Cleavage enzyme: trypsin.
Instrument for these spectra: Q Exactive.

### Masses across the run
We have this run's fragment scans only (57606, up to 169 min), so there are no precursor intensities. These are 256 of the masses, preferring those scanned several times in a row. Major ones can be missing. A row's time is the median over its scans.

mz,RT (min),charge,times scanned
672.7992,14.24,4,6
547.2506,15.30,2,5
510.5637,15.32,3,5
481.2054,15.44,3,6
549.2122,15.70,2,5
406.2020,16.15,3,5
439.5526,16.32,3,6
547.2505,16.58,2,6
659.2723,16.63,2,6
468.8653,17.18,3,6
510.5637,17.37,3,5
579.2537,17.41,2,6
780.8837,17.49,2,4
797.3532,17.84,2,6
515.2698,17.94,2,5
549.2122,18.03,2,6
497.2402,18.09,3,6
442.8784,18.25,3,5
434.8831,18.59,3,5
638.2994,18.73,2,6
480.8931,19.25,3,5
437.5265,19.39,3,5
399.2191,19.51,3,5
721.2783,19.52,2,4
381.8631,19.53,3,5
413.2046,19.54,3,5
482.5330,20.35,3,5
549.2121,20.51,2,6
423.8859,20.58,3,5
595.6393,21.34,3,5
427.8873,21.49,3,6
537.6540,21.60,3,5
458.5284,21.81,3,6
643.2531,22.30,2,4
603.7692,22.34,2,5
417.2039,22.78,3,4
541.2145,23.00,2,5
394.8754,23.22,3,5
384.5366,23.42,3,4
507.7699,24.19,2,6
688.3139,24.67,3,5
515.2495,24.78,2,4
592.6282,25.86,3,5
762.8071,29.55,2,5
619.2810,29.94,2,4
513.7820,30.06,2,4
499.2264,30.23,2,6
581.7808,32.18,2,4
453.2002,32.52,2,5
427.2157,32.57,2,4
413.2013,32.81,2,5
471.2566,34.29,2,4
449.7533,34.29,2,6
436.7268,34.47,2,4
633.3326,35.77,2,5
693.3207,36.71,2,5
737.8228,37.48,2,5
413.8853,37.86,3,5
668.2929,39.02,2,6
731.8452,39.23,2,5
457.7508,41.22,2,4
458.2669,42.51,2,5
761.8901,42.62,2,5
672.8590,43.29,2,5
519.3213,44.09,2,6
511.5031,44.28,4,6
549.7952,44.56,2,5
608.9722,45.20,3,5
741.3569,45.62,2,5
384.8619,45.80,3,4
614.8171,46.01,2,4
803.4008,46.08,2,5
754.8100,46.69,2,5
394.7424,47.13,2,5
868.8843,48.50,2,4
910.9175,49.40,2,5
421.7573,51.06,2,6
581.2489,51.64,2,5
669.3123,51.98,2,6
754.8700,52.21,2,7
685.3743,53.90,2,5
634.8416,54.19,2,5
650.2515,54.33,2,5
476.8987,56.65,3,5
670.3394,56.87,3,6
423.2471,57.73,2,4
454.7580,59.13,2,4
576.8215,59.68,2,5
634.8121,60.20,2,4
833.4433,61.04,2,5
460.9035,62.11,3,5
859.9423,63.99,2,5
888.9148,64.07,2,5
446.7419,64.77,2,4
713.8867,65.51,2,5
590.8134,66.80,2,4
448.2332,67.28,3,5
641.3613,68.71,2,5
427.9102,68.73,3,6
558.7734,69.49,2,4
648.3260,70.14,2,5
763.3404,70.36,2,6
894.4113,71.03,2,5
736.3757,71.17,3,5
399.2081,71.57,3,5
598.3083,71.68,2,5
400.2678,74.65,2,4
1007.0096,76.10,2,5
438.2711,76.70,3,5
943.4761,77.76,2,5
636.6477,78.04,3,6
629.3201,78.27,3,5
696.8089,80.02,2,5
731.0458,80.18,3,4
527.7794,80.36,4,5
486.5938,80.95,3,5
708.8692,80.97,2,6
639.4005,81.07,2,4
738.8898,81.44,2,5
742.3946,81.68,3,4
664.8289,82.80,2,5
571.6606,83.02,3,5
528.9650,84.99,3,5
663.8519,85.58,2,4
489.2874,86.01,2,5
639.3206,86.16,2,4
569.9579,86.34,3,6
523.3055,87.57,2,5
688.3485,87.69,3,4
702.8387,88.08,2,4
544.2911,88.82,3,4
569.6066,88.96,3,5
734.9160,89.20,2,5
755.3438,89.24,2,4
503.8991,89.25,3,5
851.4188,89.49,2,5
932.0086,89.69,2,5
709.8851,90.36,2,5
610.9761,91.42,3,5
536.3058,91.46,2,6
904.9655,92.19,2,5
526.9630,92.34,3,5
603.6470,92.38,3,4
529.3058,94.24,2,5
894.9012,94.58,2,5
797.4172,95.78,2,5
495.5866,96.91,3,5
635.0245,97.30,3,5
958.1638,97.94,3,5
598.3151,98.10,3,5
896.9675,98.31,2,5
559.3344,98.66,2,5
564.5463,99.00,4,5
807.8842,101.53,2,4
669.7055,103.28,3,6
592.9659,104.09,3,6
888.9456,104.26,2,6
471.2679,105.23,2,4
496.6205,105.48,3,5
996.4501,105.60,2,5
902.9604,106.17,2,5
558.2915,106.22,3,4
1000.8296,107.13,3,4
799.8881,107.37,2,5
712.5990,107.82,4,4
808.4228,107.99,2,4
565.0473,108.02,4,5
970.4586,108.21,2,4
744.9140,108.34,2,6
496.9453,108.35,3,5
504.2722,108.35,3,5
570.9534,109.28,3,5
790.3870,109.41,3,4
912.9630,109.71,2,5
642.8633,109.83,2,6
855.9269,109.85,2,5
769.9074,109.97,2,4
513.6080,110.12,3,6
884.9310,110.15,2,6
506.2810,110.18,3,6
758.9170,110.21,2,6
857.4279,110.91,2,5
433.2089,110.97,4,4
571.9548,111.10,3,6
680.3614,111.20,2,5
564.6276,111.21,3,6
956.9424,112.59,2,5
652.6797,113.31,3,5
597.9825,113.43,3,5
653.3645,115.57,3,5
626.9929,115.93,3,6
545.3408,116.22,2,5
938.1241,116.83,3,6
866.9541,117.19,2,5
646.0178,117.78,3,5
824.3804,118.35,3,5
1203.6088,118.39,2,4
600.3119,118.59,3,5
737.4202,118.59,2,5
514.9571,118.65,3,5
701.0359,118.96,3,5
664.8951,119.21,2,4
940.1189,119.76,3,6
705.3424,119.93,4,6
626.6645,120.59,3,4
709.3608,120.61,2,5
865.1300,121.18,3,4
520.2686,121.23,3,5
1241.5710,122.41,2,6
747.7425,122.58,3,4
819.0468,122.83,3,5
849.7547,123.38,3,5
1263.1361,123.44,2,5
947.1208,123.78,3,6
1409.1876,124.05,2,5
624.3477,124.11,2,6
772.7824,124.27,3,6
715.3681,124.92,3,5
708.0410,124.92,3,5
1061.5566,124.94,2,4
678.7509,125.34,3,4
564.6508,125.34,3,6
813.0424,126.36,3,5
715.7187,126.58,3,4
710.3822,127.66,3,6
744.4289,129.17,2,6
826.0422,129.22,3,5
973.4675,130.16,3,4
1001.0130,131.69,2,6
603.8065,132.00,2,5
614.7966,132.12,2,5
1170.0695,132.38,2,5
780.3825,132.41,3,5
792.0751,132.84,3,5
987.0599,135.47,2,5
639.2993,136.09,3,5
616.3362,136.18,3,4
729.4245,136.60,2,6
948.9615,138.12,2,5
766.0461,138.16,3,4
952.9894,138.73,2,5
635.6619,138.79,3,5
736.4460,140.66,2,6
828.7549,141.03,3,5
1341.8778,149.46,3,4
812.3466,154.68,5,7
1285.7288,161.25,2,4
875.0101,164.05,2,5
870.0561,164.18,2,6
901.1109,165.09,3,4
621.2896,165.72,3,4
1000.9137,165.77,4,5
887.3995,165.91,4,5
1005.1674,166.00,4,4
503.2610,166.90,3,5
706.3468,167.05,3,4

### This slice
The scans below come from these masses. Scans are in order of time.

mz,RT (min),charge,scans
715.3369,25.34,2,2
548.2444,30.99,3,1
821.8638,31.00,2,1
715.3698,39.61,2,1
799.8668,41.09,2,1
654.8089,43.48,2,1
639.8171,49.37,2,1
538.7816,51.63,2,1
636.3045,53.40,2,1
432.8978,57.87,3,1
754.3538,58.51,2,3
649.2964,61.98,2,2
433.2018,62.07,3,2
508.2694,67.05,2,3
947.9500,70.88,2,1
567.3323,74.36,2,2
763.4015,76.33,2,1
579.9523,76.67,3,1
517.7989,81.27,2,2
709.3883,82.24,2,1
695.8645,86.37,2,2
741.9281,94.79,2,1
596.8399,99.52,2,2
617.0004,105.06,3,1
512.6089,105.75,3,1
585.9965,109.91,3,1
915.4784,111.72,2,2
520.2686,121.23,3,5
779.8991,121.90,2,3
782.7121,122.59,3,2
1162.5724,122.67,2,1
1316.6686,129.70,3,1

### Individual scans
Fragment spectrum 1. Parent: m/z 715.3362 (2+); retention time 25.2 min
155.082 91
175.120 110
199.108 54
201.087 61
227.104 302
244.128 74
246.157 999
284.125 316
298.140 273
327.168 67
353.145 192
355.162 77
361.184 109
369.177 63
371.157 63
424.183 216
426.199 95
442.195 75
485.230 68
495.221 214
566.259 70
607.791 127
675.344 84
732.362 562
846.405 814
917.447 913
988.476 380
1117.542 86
Proposed sequence: ASGPEAANGTNVDAR
Certainty: 99%
Ions assigned:
175.120: y1
246.157: y2
361.184: y3
675.344: y6
732.362: y7
846.405: y8
917.447: y9
988.476: y10
607.791: y12(2+)
442.195: b5
424.183: b5-H2O
495.221: b6-H2O
566.259: b7-H2O
155.082: internal GP
199.108: internal PE-CO
201.087: internal EA
227.104: internal PE
284.125: internal GPE
298.140: internal PEA
355.162: internal GPEA
369.177: internal PEAA
371.157: internal SGPE

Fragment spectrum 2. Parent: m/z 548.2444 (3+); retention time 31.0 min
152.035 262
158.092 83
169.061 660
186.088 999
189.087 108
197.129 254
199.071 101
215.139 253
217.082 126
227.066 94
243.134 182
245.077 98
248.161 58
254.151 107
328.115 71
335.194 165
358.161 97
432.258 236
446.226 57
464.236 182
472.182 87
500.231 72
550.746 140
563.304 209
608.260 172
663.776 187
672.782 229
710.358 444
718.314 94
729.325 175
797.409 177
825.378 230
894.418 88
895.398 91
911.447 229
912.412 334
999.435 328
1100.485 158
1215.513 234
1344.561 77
Proposed sequence: GQIEDTSSDYDREK
Certainty: 99%
Ions assigned:
432.258: y3
710.358: y5
825.378: y6
912.412: y7
999.435: y8
500.231: y8(2+)
1100.485: y9
550.746: y9(2+)
1215.513: y10
608.260: y10(2+)
1344.561: y11
672.782: y11(2+)
729.325: y12(2+)
186.088: b2
663.776: y11-H2O(2+)
169.061: b2-NH3
158.092: a2
189.087: internal TS
199.071: internal DT-H2O
215.139: internal IE-CO
217.082: internal DT
227.066: internal ED-H2O
243.134: internal IE
245.077: internal ED
358.161: internal IED

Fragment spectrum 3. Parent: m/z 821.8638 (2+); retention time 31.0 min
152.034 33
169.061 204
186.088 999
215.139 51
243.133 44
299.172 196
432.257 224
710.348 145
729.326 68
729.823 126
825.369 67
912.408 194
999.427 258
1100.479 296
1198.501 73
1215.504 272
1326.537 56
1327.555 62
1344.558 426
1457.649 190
Same neutral mass as scan 2, at another charge and at about the same time. Recurring here: that scan's y3, y5, y6, y7, y9, y10, y11 and y12(2+).
Proposed sequence: GQIEDTSSDYDREK
Certainty: 99%
Ions assigned:
432.257: y3
710.348: y5
825.369: y6
912.408: y7
1100.479: y9
1215.504: y10
1344.558: y11
1457.649: y12
729.326: y12(2+)
186.088: b2
299.172: b3
1198.501: y10-NH3
1326.537: y11-H2O
169.061: b2-NH3
215.139: internal IE-CO
243.133: internal IE

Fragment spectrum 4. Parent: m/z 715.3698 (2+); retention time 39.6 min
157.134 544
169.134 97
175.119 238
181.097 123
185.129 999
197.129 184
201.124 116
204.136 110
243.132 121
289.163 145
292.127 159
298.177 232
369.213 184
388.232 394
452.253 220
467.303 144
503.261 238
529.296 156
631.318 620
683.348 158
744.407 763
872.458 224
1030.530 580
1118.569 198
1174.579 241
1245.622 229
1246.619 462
Proposed sequence: IAAGSGTQIQDVNR
Certainty: 99%
Ions assigned:
175.119: y1
289.163: y2
388.232: y3
503.261: y4
631.318: y5
744.407: y6
872.458: y7
1030.530: y9
1174.579: y11
1245.622: y12
185.129: b2
157.134: a2

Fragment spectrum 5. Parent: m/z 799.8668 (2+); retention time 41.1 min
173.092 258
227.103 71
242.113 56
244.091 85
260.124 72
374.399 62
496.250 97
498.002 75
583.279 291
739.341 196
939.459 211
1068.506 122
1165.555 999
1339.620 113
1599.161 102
Proposed sequence: TASSSPESINEGTYR
Certainty: 99%
Ions assigned:
496.250: y4
739.341: y6
939.459: y8
1068.506: y9
1165.555: y10
583.279: y10(2+)
1339.620: y12
173.092: b2
260.124: b3
242.113: b3-H2O
227.103: internal PE

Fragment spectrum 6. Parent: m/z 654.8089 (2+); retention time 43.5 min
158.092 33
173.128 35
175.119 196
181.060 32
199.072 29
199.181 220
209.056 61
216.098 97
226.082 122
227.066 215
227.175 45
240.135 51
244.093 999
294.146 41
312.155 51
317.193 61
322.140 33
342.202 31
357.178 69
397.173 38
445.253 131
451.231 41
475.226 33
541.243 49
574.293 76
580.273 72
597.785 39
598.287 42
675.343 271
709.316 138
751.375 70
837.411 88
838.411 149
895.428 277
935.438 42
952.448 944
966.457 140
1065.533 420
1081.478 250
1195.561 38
Proposed sequence: DQLGGYTEQAAR
Certainty: 99%
Ions assigned:
175.119: y1
317.193: y3
445.253: y4
574.293: y5
675.343: y6
838.411: y7
895.428: y8
952.448: y9
1065.533: y10
244.093: b2
357.178: b3
158.092: y1-NH3
226.082: b2-H2O
227.066: b2-NH3
397.173: b4-NH3
216.098: a2
322.140: internal GYT

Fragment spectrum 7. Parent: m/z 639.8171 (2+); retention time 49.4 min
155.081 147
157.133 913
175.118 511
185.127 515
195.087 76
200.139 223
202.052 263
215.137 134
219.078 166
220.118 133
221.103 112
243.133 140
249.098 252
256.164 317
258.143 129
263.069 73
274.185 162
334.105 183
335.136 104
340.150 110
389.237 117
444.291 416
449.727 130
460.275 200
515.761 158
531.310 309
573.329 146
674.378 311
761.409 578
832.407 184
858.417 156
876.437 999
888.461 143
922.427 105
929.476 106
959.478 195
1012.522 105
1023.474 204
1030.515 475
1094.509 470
Proposed sequence: AIAM[Oxidation]DSTEGLVR
Certainty: 90%
Ions assigned:
175.118: y1
274.185: y2
444.291: y4
573.329: y5
674.378: y6
761.409: y7
876.437: y8
1023.474: y9
1094.509: y10
185.127: b2
256.164: b3
959.478: y9-CH4SO
1030.515: y10-CH4SO
157.133: a2
219.078: internal AM[Oxidation]
263.069: internal M[Oxidation]D
334.105: internal AM[Oxidation]D

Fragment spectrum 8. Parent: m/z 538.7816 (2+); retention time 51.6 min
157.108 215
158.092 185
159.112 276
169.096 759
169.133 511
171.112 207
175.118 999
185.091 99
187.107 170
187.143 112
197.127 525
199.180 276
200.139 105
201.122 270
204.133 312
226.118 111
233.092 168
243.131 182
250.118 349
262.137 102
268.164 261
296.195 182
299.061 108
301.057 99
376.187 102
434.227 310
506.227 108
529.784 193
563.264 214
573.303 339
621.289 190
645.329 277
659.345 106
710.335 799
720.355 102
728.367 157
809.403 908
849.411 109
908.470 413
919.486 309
Proposed sequence: APVVFETEGK
Certainty: 90%
Ions assigned:
204.133: y2
434.227: y4
563.264: y5
710.335: y6
809.403: y7
908.470: y8
169.096: b2
268.164: b3
187.107: y2-NH3
529.784: precursor-H2O(2+)
296.195: internal PVV
376.187: internal VFE

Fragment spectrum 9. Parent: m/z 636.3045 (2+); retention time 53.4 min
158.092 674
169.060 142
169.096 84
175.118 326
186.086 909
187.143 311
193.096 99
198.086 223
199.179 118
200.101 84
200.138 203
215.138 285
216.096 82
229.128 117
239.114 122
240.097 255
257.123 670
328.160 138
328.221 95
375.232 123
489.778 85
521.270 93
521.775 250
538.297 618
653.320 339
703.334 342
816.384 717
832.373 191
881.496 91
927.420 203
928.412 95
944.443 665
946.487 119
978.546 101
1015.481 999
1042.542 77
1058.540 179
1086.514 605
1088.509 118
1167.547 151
Proposed sequence: NAAAQYDYSLR
Certainty: 99%
Ions assigned:
175.118: y1
375.232: y3
538.297: y4
653.320: y5
816.384: y6
944.443: y7
1015.481: y8
1086.514: y9
186.086: b2
257.123: b3
328.160: b4
521.270: y4-NH3
927.420: y7-NH3
169.060: b2-NH3
239.114: b3-H2O
240.097: b3-NH3
158.092: a2
229.128: a3
200.101: internal AQ

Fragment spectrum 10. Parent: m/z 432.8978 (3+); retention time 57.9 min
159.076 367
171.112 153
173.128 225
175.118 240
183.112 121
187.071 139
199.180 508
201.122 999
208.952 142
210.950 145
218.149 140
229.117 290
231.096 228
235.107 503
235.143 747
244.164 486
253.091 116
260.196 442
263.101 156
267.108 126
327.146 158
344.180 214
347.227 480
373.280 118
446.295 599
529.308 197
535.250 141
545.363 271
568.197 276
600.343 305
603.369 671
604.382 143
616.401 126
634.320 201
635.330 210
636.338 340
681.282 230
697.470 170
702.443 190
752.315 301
Proposed sequence: GEEHDLAVVSIK
Certainty: 99%
Ions assigned:
260.196: y2
347.227: y3
446.295: y4
545.363: y5
616.401: y6
187.071: b2
568.197: b5
681.282: b6
752.315: b7
159.076: a2

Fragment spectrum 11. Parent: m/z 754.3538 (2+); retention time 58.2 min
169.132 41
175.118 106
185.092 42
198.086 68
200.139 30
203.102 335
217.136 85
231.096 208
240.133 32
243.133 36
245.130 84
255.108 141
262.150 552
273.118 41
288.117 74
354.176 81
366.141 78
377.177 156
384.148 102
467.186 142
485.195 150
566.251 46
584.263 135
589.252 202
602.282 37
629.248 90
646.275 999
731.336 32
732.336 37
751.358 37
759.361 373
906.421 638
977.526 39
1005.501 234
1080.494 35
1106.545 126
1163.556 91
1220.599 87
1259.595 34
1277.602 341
Proposed sequence: TEGGGTVFIGPDDSR
Certainty: 99%
Ions assigned:
175.118: y1
262.150: y2
377.177: y3
589.252: y5
646.275: y6
759.361: y7
906.421: y8
1005.501: y9
1106.545: y10
1163.556: y11
1220.599: y12
1277.602: y13
231.096: b2
288.117: b3
602.282: b7
629.248: y6-NH3
1259.595: y13-H2O
384.148: b5-H2O
485.195: b6-H2O
584.263: b7-H2O
731.336: b8-H2O
203.102: a2
273.118: internal GGGT

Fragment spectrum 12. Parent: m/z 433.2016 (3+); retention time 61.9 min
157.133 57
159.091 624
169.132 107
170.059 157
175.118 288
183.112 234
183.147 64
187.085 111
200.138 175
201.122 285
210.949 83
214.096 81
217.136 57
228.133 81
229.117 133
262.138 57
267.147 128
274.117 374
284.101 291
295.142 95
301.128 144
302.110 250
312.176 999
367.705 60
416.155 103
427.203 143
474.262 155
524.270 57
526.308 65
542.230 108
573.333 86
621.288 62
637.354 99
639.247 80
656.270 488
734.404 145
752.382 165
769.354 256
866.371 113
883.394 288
Proposed sequence: LDWNINDDHR
Certainty: 99%
Ions assigned:
175.118: y1
312.176: y2
427.203: y3
542.230: y4
656.270: y5
769.354: y6
883.394: y7
229.117: b2
639.247: y5-NH3
866.371: y7-NH3
201.122: a2
200.138: internal NI-CO
228.133: internal NI
274.117: internal DW-CO
301.128: internal WN
302.110: internal DW
416.155: internal DWN
159.091: W immonium

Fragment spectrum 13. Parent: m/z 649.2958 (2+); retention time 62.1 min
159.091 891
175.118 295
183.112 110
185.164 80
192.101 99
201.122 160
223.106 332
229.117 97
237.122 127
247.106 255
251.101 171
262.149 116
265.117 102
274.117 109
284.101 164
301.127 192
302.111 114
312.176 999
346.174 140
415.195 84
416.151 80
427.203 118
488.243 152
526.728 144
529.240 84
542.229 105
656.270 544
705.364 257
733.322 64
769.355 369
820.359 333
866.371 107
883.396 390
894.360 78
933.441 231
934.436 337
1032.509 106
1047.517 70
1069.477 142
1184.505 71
Same neutral mass as scan 12, in a different charge state and at about the same time. The peaks in common include that scan's b2, y1, y2, y3, y4, y5, y6 and y7.
Proposed sequence: LDWNINDDHR
Certainty: 90%
Ions assigned:
175.118: y1
312.176: y2
427.203: y3
542.229: y4
656.270: y5
769.355: y6
883.396: y7
1069.477: y8
1184.505: y9
229.117: b2
415.195: b3
529.240: b4
866.371: y7-NH3
526.728: y8-NH3(2+)
201.122: a2
274.117: internal DW-CO
301.127: internal WN
302.111: internal DW
416.151: internal DWN
159.091: W immonium

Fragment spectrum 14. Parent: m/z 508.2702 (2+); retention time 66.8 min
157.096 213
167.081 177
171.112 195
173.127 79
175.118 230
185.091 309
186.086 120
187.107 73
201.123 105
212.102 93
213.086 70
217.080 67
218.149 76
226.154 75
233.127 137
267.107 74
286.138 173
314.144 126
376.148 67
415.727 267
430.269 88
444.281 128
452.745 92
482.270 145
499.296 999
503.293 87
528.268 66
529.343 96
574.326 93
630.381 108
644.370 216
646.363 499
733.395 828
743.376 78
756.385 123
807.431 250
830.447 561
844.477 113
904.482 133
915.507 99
Proposed sequence: GGAPSFPNLR
Certainty: 90%
Ions assigned:
175.118: y1
499.296: y4
646.363: y5
733.395: y6
830.447: y7
415.727: y7(2+)
186.086: b3
482.270: y4-NH3
157.096: internal PS-CO
167.081: internal PS-H2O
185.091: internal PS
212.102: internal PN

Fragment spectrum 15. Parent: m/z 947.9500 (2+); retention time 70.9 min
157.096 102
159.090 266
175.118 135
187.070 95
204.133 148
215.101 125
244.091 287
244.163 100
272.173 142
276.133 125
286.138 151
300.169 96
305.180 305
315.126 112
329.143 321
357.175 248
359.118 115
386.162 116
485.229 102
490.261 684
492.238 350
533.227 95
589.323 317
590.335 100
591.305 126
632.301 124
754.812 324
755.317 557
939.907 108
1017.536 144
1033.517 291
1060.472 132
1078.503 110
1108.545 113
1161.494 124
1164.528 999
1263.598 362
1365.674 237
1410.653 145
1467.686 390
Proposed sequence: AAVDAGFVSNDMQVGQTGK
Certainty: 99%
Ions assigned:
204.133: y2
305.180: y3
490.261: y5
589.323: y6
1164.528: y11
1263.598: y12
1410.653: y13
1467.686: y14
357.175: b4
485.229: b6
632.301: b7
1060.472: y10-NH3
1161.494: b12-NH3
157.096: internal VG
187.070: internal DA
215.101: internal VD
244.091: internal DAG
276.133: internal AGF
286.138: internal AVD

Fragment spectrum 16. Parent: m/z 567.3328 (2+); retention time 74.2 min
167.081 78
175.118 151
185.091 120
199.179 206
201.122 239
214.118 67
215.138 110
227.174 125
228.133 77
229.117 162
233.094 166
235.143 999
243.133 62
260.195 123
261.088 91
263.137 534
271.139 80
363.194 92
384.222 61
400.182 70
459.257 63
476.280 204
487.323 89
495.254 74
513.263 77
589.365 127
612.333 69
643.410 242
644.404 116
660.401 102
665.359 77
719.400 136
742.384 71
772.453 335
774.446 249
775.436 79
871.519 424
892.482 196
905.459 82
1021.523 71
Proposed sequence: VYVEGVNIIK
Certainty: 99%
Ions assigned:
260.195: y2
487.323: y4
643.410: y6
772.453: y7
871.519: y8
263.137: b2
235.143: a2
199.179: internal II-CO
201.122: internal VE-CO
214.118: internal VN
227.174: internal II
228.133: internal NI
229.117: internal VE
271.139: internal GVN
384.222: internal GVNI
400.182: internal EGVN

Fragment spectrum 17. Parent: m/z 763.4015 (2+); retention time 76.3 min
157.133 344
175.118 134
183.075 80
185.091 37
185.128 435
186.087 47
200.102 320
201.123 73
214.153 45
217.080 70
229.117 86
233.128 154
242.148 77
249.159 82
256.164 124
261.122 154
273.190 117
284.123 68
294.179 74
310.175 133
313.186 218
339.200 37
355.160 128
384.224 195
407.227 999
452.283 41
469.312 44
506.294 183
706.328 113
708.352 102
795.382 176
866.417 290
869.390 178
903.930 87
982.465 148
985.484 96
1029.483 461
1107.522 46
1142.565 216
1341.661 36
Proposed sequence: ALAQLYASSDVPYK
Certainty: 99%
Ions assigned:
310.175: y2
407.227: y3
506.294: y4
708.352: y6
795.382: y7
866.417: y8
1029.483: y9
1142.565: y10
1341.661: y12
185.128: b2
256.164: b3
384.224: b4
157.133: a2
200.102: internal AQ
214.153: internal QL-CO
233.128: internal PY-CO
242.148: internal QL
261.122: internal PY
313.186: internal LAQ

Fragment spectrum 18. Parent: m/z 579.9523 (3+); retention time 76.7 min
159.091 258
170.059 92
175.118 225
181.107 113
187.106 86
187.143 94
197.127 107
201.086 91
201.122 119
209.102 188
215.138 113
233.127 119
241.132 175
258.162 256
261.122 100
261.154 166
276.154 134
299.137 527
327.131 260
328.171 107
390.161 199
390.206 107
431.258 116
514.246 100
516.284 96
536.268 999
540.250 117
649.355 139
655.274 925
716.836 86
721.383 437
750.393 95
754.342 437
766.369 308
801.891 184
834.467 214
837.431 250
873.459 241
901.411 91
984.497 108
Proposed sequence: GRNPDDVFSTIPYEK
Certainty: 99%
Ions assigned:
276.154: y2
536.268: y4
649.355: y5
750.393: y6
837.431: y7
984.497: y8
328.171: b3
540.250: b5
655.274: b6
754.342: b7
901.411: b8
390.161: internal PYE

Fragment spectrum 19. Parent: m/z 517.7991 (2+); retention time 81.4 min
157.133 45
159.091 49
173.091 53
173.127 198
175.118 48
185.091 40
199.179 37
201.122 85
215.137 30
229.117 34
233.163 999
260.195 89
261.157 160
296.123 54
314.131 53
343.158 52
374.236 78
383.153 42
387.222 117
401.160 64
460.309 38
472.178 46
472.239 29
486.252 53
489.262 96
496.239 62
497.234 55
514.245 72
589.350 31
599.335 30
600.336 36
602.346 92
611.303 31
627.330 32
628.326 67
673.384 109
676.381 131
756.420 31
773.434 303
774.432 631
Proposed sequence: IFPSESLLK selected as M+1
Certainty: 99%
Ions assigned:
260.195: y2
460.309: y4
589.350: y5
676.381: y6
773.434: y7
387.222: y7(2+)
261.157: b2
233.163: a2
173.127: internal SL-CO
185.091: internal PS
201.122: internal SL
296.123: internal PSE-H2O
314.131: internal PSE
401.160: internal PSES
514.245: internal PSESL
627.330: internal PSESLL
774.432: y7 iso1

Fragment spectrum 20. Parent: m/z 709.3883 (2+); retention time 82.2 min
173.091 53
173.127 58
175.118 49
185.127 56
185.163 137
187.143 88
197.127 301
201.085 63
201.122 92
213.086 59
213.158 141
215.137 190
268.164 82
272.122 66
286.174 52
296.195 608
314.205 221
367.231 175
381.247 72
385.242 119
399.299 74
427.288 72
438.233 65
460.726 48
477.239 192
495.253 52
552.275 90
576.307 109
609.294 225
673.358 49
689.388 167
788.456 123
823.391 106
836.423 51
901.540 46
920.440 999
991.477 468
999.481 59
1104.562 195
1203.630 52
Proposed sequence: LTVIAPDVGGGFGSK
Certainty: 99%
Ions assigned:
438.233: y4
495.253: y5
552.275: y6
609.294: y7
823.391: y9
920.440: y10
460.726: y10(2+)
991.477: y11
1104.562: y12
1203.630: y13
215.137: b2
314.205: b3
427.288: b4
477.239: y5-H2O
197.127: b2-H2O
296.195: b3-H2O
187.143: a2
173.127: internal TV-CO
185.127: internal IA
185.163: internal VI-CO
201.122: internal TV
213.086: internal PD
213.158: internal VI
272.122: internal DVG
381.247: internal VIAP
385.242: internal TVIA

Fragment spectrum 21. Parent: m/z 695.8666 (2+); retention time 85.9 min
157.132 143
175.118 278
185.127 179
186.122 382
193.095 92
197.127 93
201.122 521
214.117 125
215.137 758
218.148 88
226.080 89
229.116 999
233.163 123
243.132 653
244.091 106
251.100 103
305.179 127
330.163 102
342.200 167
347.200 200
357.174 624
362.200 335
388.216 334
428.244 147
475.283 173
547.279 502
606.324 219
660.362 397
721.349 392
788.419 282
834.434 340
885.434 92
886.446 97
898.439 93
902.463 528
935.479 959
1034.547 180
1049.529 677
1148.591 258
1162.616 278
Proposed sequence: LENVTIDMLGSAK
Certainty: 99%
Ions assigned:
218.148: y2
305.179: y3
362.200: y4
475.283: y5
606.324: y6
721.349: y7
834.434: y8
935.479: y9
1034.547: y10
1148.591: y11
243.132: b2
357.174: b3
201.122: y2-NH3
215.137: a2
186.122: internal NV-CO
214.117: internal NV
226.080: internal EN-H2O
229.116: internal ID
244.091: internal EN
330.163: internal TID
428.244: internal NVTI

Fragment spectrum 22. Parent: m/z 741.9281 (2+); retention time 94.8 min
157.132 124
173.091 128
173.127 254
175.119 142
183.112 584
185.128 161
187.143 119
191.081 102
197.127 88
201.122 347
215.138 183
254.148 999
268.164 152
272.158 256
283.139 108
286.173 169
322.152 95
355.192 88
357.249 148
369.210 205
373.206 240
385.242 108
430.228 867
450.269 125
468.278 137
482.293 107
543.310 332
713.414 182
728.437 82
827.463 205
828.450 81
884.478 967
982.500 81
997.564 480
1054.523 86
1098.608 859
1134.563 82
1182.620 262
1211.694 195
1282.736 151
Proposed sequence: VTALTLGNGLLGPEK
Certainty: 99%
Ions assigned:
373.206: y3
430.228: y4
543.310: y5
713.414: y7
884.478: y9
997.564: y10
1098.608: y11
1211.694: y12
1282.736: y13
201.122: b2
272.158: b3
385.242: b4
827.463: b9
355.192: y3-H2O
183.112: b2-H2O
254.148: b3-H2O
468.278: b5-H2O
173.127: a2
357.249: a4
157.132: internal AL-CO
173.091: internal TA
185.128: internal AL
187.143: internal LT-CO
197.127: internal LT-H2O
215.138: internal LT
268.164: internal LGP
286.173: internal TAL

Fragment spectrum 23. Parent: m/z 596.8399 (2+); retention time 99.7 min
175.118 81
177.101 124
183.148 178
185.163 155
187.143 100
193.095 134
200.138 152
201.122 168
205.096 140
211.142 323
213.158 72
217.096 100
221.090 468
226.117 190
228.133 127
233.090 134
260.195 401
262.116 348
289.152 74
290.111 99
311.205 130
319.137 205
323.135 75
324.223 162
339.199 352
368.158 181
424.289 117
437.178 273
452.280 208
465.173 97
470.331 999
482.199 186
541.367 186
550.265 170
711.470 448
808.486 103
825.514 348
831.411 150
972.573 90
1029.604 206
Proposed sequence: YGFNIGAPLIK
Certainty: 99%
Ions assigned:
260.195: y2
470.331: y4
541.367: y5
711.470: y7
825.514: y8
972.573: y9
1029.604: y10
221.090: b2
368.158: b3
482.199: b4
808.486: y8-NH3
465.173: b4-NH3
193.095: a2
177.101: internal GF-CO
183.148: internal PL-CO
200.138: internal NI-CO
205.096: internal GF
211.142: internal PL
226.117: internal GAP
228.133: internal NI
262.116: internal FN
319.137: internal GFN
324.223: internal PLI
339.199: internal IGAP

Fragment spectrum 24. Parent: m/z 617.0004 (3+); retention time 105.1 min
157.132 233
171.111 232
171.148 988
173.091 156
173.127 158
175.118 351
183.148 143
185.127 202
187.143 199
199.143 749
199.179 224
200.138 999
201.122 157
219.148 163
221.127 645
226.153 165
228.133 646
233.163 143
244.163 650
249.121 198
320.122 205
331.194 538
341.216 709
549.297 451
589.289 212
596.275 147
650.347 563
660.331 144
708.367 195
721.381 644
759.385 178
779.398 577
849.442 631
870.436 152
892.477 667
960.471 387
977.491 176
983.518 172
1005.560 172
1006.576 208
Proposed sequence: VVVDGFAALQQATFASPK
Certainty: 90%
Ions assigned:
244.163: y2
331.194: y3
549.297: y5
650.347: y6
721.381: y7
849.442: y8
977.491: y9
199.143: b2
226.153: y2-H2O
960.471: y9-NH3
983.518: b10-NH3
171.148: a2
157.132: internal AL-CO
173.091: internal AT
185.127: internal AL
221.127: internal TF-CO
249.121: internal TF
320.122: internal DGF

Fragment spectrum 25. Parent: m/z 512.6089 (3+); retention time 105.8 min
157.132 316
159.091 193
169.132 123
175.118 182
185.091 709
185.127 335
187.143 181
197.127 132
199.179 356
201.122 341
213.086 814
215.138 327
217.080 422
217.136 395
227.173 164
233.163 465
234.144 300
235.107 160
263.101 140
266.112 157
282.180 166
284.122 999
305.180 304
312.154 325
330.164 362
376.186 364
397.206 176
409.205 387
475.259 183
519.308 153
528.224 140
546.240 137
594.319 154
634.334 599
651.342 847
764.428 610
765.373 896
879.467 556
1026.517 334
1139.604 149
Proposed sequence: DPAILFDLGGKFDK
Certainty: 99%
Ions assigned:
409.205: y3
594.319: y5
651.342: y6
764.428: y7
1026.517: y9
1139.604: y10
213.086: b2
284.122: b3
397.206: b4
266.112: b3-H2O
185.091: a2
157.132: internal AI-CO
185.127: internal AI
199.179: internal IL-CO
227.173: internal IL
235.107: internal FD-CO
263.101: internal FD
282.180: internal PAI
376.186: internal LFD

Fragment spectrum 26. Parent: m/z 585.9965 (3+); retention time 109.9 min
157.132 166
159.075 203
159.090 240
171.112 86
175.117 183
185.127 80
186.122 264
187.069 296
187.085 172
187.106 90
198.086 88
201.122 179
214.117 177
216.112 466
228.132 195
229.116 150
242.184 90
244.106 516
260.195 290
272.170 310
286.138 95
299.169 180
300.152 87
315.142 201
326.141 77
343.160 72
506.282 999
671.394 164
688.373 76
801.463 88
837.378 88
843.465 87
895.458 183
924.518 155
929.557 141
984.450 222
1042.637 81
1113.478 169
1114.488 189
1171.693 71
Proposed sequence: ADVEGLELKLDEAILK
Certainty: 99%
Ions assigned:
260.195: y2
688.373: y6
801.463: y7
929.557: y8
1042.637: y9
1171.693: y10
671.394: y12(2+)
187.069: b2
286.138: b3
242.184: y2-H2O
159.075: a2

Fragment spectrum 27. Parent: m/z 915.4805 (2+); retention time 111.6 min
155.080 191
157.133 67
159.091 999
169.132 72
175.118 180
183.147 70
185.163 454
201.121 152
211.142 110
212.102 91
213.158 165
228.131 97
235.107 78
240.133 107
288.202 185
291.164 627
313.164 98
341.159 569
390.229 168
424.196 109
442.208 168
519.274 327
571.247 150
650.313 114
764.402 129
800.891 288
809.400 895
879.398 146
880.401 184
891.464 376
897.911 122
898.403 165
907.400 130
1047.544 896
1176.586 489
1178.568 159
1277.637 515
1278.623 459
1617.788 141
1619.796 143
Proposed sequence: VIPGWTEGVQLMEVGSK
Certainty: 99%
Ions assigned:
291.164: y3
390.229: y4
519.274: y5
650.313: y6
891.464: y8
1047.544: y10
1176.586: y11
1277.637: y12
1617.788: y15
809.400: y15(2+)
213.158: b2
800.891: y15-NH3(2+)
185.163: a2
155.080: internal PG
183.147: internal IP-CO
211.142: internal IP
228.131: internal VQ
341.159: internal PGW
442.208: internal PGWT
571.247: internal PGWTE
159.091: W immonium

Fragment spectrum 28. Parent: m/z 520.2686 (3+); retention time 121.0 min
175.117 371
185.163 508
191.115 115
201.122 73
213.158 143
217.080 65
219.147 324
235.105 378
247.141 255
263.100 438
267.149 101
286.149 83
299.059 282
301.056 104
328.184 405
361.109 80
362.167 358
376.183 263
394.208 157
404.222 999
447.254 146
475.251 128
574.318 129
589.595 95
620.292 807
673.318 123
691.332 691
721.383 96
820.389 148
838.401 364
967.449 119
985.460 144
Proposed sequence: VLDFVFFATDTQR
Certainty: 99%
Ions assigned:
175.117: y1
404.222: y3
620.292: y5
691.332: y6
838.401: y7
985.460: y8
213.158: b2
328.184: b3
475.251: b4
574.318: b5
721.383: b6
286.149: y2-NH3
673.318: y6-H2O
820.389: y7-H2O
967.449: y8-H2O
185.163: a2
447.254: a4
217.080: internal TD
219.147: internal FV-CO
235.105: internal DF-CO
247.141: internal FV
263.100: internal DF
362.167: internal DFV
376.183: internal LDF
394.208: internal FVF

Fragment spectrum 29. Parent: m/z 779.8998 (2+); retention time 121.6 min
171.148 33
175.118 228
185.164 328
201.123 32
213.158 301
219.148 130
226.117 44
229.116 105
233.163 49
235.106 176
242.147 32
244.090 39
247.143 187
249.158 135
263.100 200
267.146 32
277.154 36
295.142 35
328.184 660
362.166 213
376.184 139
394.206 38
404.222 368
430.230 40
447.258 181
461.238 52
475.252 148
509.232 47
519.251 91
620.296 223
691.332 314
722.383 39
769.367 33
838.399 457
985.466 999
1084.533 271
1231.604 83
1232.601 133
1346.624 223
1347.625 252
Same neutral mass as scan 28, in a different charge state. Recurring here: that scan's b3, b4, y1, y3, y5, y6, y7 and y8.
Proposed sequence: VLDFVFFATDTQR
Certainty: 99%
Ions assigned:
175.118: y1
404.222: y3
519.251: y4
620.296: y5
691.332: y6
838.399: y7
985.466: y8
1084.533: y9
1231.604: y10
1346.624: y11
213.158: b2
328.184: b3
475.252: b4
185.164: a2
447.258: a4
201.123: internal LD-CO
219.148: internal FV-CO
229.116: internal LD
235.106: internal DF-CO
247.143: internal FV
263.100: internal DF
267.146: internal FF-CO
295.142: internal FF
362.166: internal DFV
376.184: internal LDF
509.232: internal DFVF
1347.625: y11 iso1

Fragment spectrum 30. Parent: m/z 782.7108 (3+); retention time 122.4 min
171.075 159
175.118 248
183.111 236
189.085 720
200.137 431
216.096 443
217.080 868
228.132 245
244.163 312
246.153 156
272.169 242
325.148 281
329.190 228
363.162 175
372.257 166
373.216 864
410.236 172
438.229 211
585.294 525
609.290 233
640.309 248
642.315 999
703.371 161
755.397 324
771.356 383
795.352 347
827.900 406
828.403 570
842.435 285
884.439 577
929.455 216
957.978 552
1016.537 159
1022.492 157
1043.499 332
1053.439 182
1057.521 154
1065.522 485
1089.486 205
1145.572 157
Proposed sequence: SESQFLIFDTLNSSLGPDTPR plus a sodium ion in place of a proton (+21.982 Da), site not determined
Certainty: 90%
Ions assigned:
175.118: y1
272.169: y2
373.216: y3
585.294: y5
642.315: y6
755.397: y7
842.435: y8
929.455: y9
1043.499: y10
771.356: y14(2+)
827.900: y15(2+)
884.439: y16(2+)
957.978: y17(2+)
1065.522: y19(2+)
217.080: b2
1089.486: b9
189.085: a2
200.137: internal LN-CO
216.096: internal SQ
228.132: internal LN
363.162: internal SQF
828.403: y15(2+) iso1

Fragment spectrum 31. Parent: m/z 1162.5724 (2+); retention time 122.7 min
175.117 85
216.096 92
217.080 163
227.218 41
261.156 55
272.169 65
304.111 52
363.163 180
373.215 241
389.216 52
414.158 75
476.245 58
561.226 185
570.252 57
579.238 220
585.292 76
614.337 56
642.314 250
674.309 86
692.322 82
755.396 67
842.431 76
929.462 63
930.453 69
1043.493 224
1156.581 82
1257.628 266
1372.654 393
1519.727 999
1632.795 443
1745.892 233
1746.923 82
Compared with scan 30, the neutral mass is about 21.98 Da lighter. Recurring here: that scan's y2, y3, y5, y6, y7, y8, y9 and y10.
Proposed sequence: SESQFLIFDTLNSSLGPDTPR
Certainty: 99%
Ions assigned:
175.117: y1
272.169: y2
373.215: y3
585.292: y5
642.314: y6
755.396: y7
842.431: y8
929.462: y9
1043.493: y10
1156.581: y11
1257.628: y12
1372.654: y13
1519.727: y14
1632.795: y15
1745.892: y16
217.080: b2
304.111: b3
579.238: b5
692.322: b6
414.158: b4-H2O
561.226: b5-H2O
674.309: b6-H2O
216.096: internal SQ
261.156: internal FL
363.163: internal SQF
389.216: internal QFL
476.245: internal SQFL

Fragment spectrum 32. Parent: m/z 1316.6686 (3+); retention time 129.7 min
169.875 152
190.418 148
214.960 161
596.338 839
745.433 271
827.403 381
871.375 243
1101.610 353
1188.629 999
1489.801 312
Proposed sequence: IPVSQAPGDLAQQYNAYIDGEEVTSLSDLQSGDLIIK
Certainty: 60%
Ions assigned:
745.433: y7
1101.610: y10
1188.629: y11
1489.801: y14
596.338: b6

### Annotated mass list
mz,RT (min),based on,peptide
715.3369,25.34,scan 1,ASGPEAANGTNVDAR
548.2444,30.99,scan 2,GQIEDTSSDYDREK
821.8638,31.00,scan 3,GQIEDTSSDYDREK
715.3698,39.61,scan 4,IAAGSGTQIQDVNR
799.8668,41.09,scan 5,TASSSPESINEGTYR
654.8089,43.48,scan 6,DQLGGYTEQAAR
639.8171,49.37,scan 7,AIAM[Oxidation]DSTEGLVR
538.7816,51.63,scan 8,APVVFETEGK
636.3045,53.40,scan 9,NAAAQYDYSLR
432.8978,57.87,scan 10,GEEHDLAVVSIK
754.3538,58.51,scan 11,TEGGGTVFIGPDDSR
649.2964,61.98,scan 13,LDWNINDDHR
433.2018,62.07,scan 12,LDWNINDDHR
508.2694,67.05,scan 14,GGAPSFPNLR
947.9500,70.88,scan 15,AAVDAGFVSNDMQVGQTGK
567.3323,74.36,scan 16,VYVEGVNIIK
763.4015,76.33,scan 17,ALAQLYASSDVPYK
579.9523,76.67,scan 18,GRNPDDVFSTIPYEK
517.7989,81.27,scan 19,IFPSESLLK selected as M+1
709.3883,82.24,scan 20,LTVIAPDVGGGFGSK
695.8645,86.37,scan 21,LENVTIDMLGSAK
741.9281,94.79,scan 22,VTALTLGNGLLGPEK
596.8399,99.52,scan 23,YGFNIGAPLIK
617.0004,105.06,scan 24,VVVDGFAALQQATFASPK
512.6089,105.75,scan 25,DPAILFDLGGKFDK
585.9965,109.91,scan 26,ADVEGLELKLDEAILK
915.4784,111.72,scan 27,VIPGWTEGVQLMEVGSK
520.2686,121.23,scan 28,VLDFVFFATDTQR
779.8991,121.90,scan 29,VLDFVFFATDTQR
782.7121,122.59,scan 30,"SESQFLIFDTLNSSLGPDTPR, carrying a sodium ion in place of a proton (+21.982 Da) at an undetermined site"
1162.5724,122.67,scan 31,SESQFLIFDTLNSSLGPDTPR
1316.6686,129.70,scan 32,IPVSQAPGDLAQQYNAYIDGEEVTSLSDLQSGDLIIK (uncertain)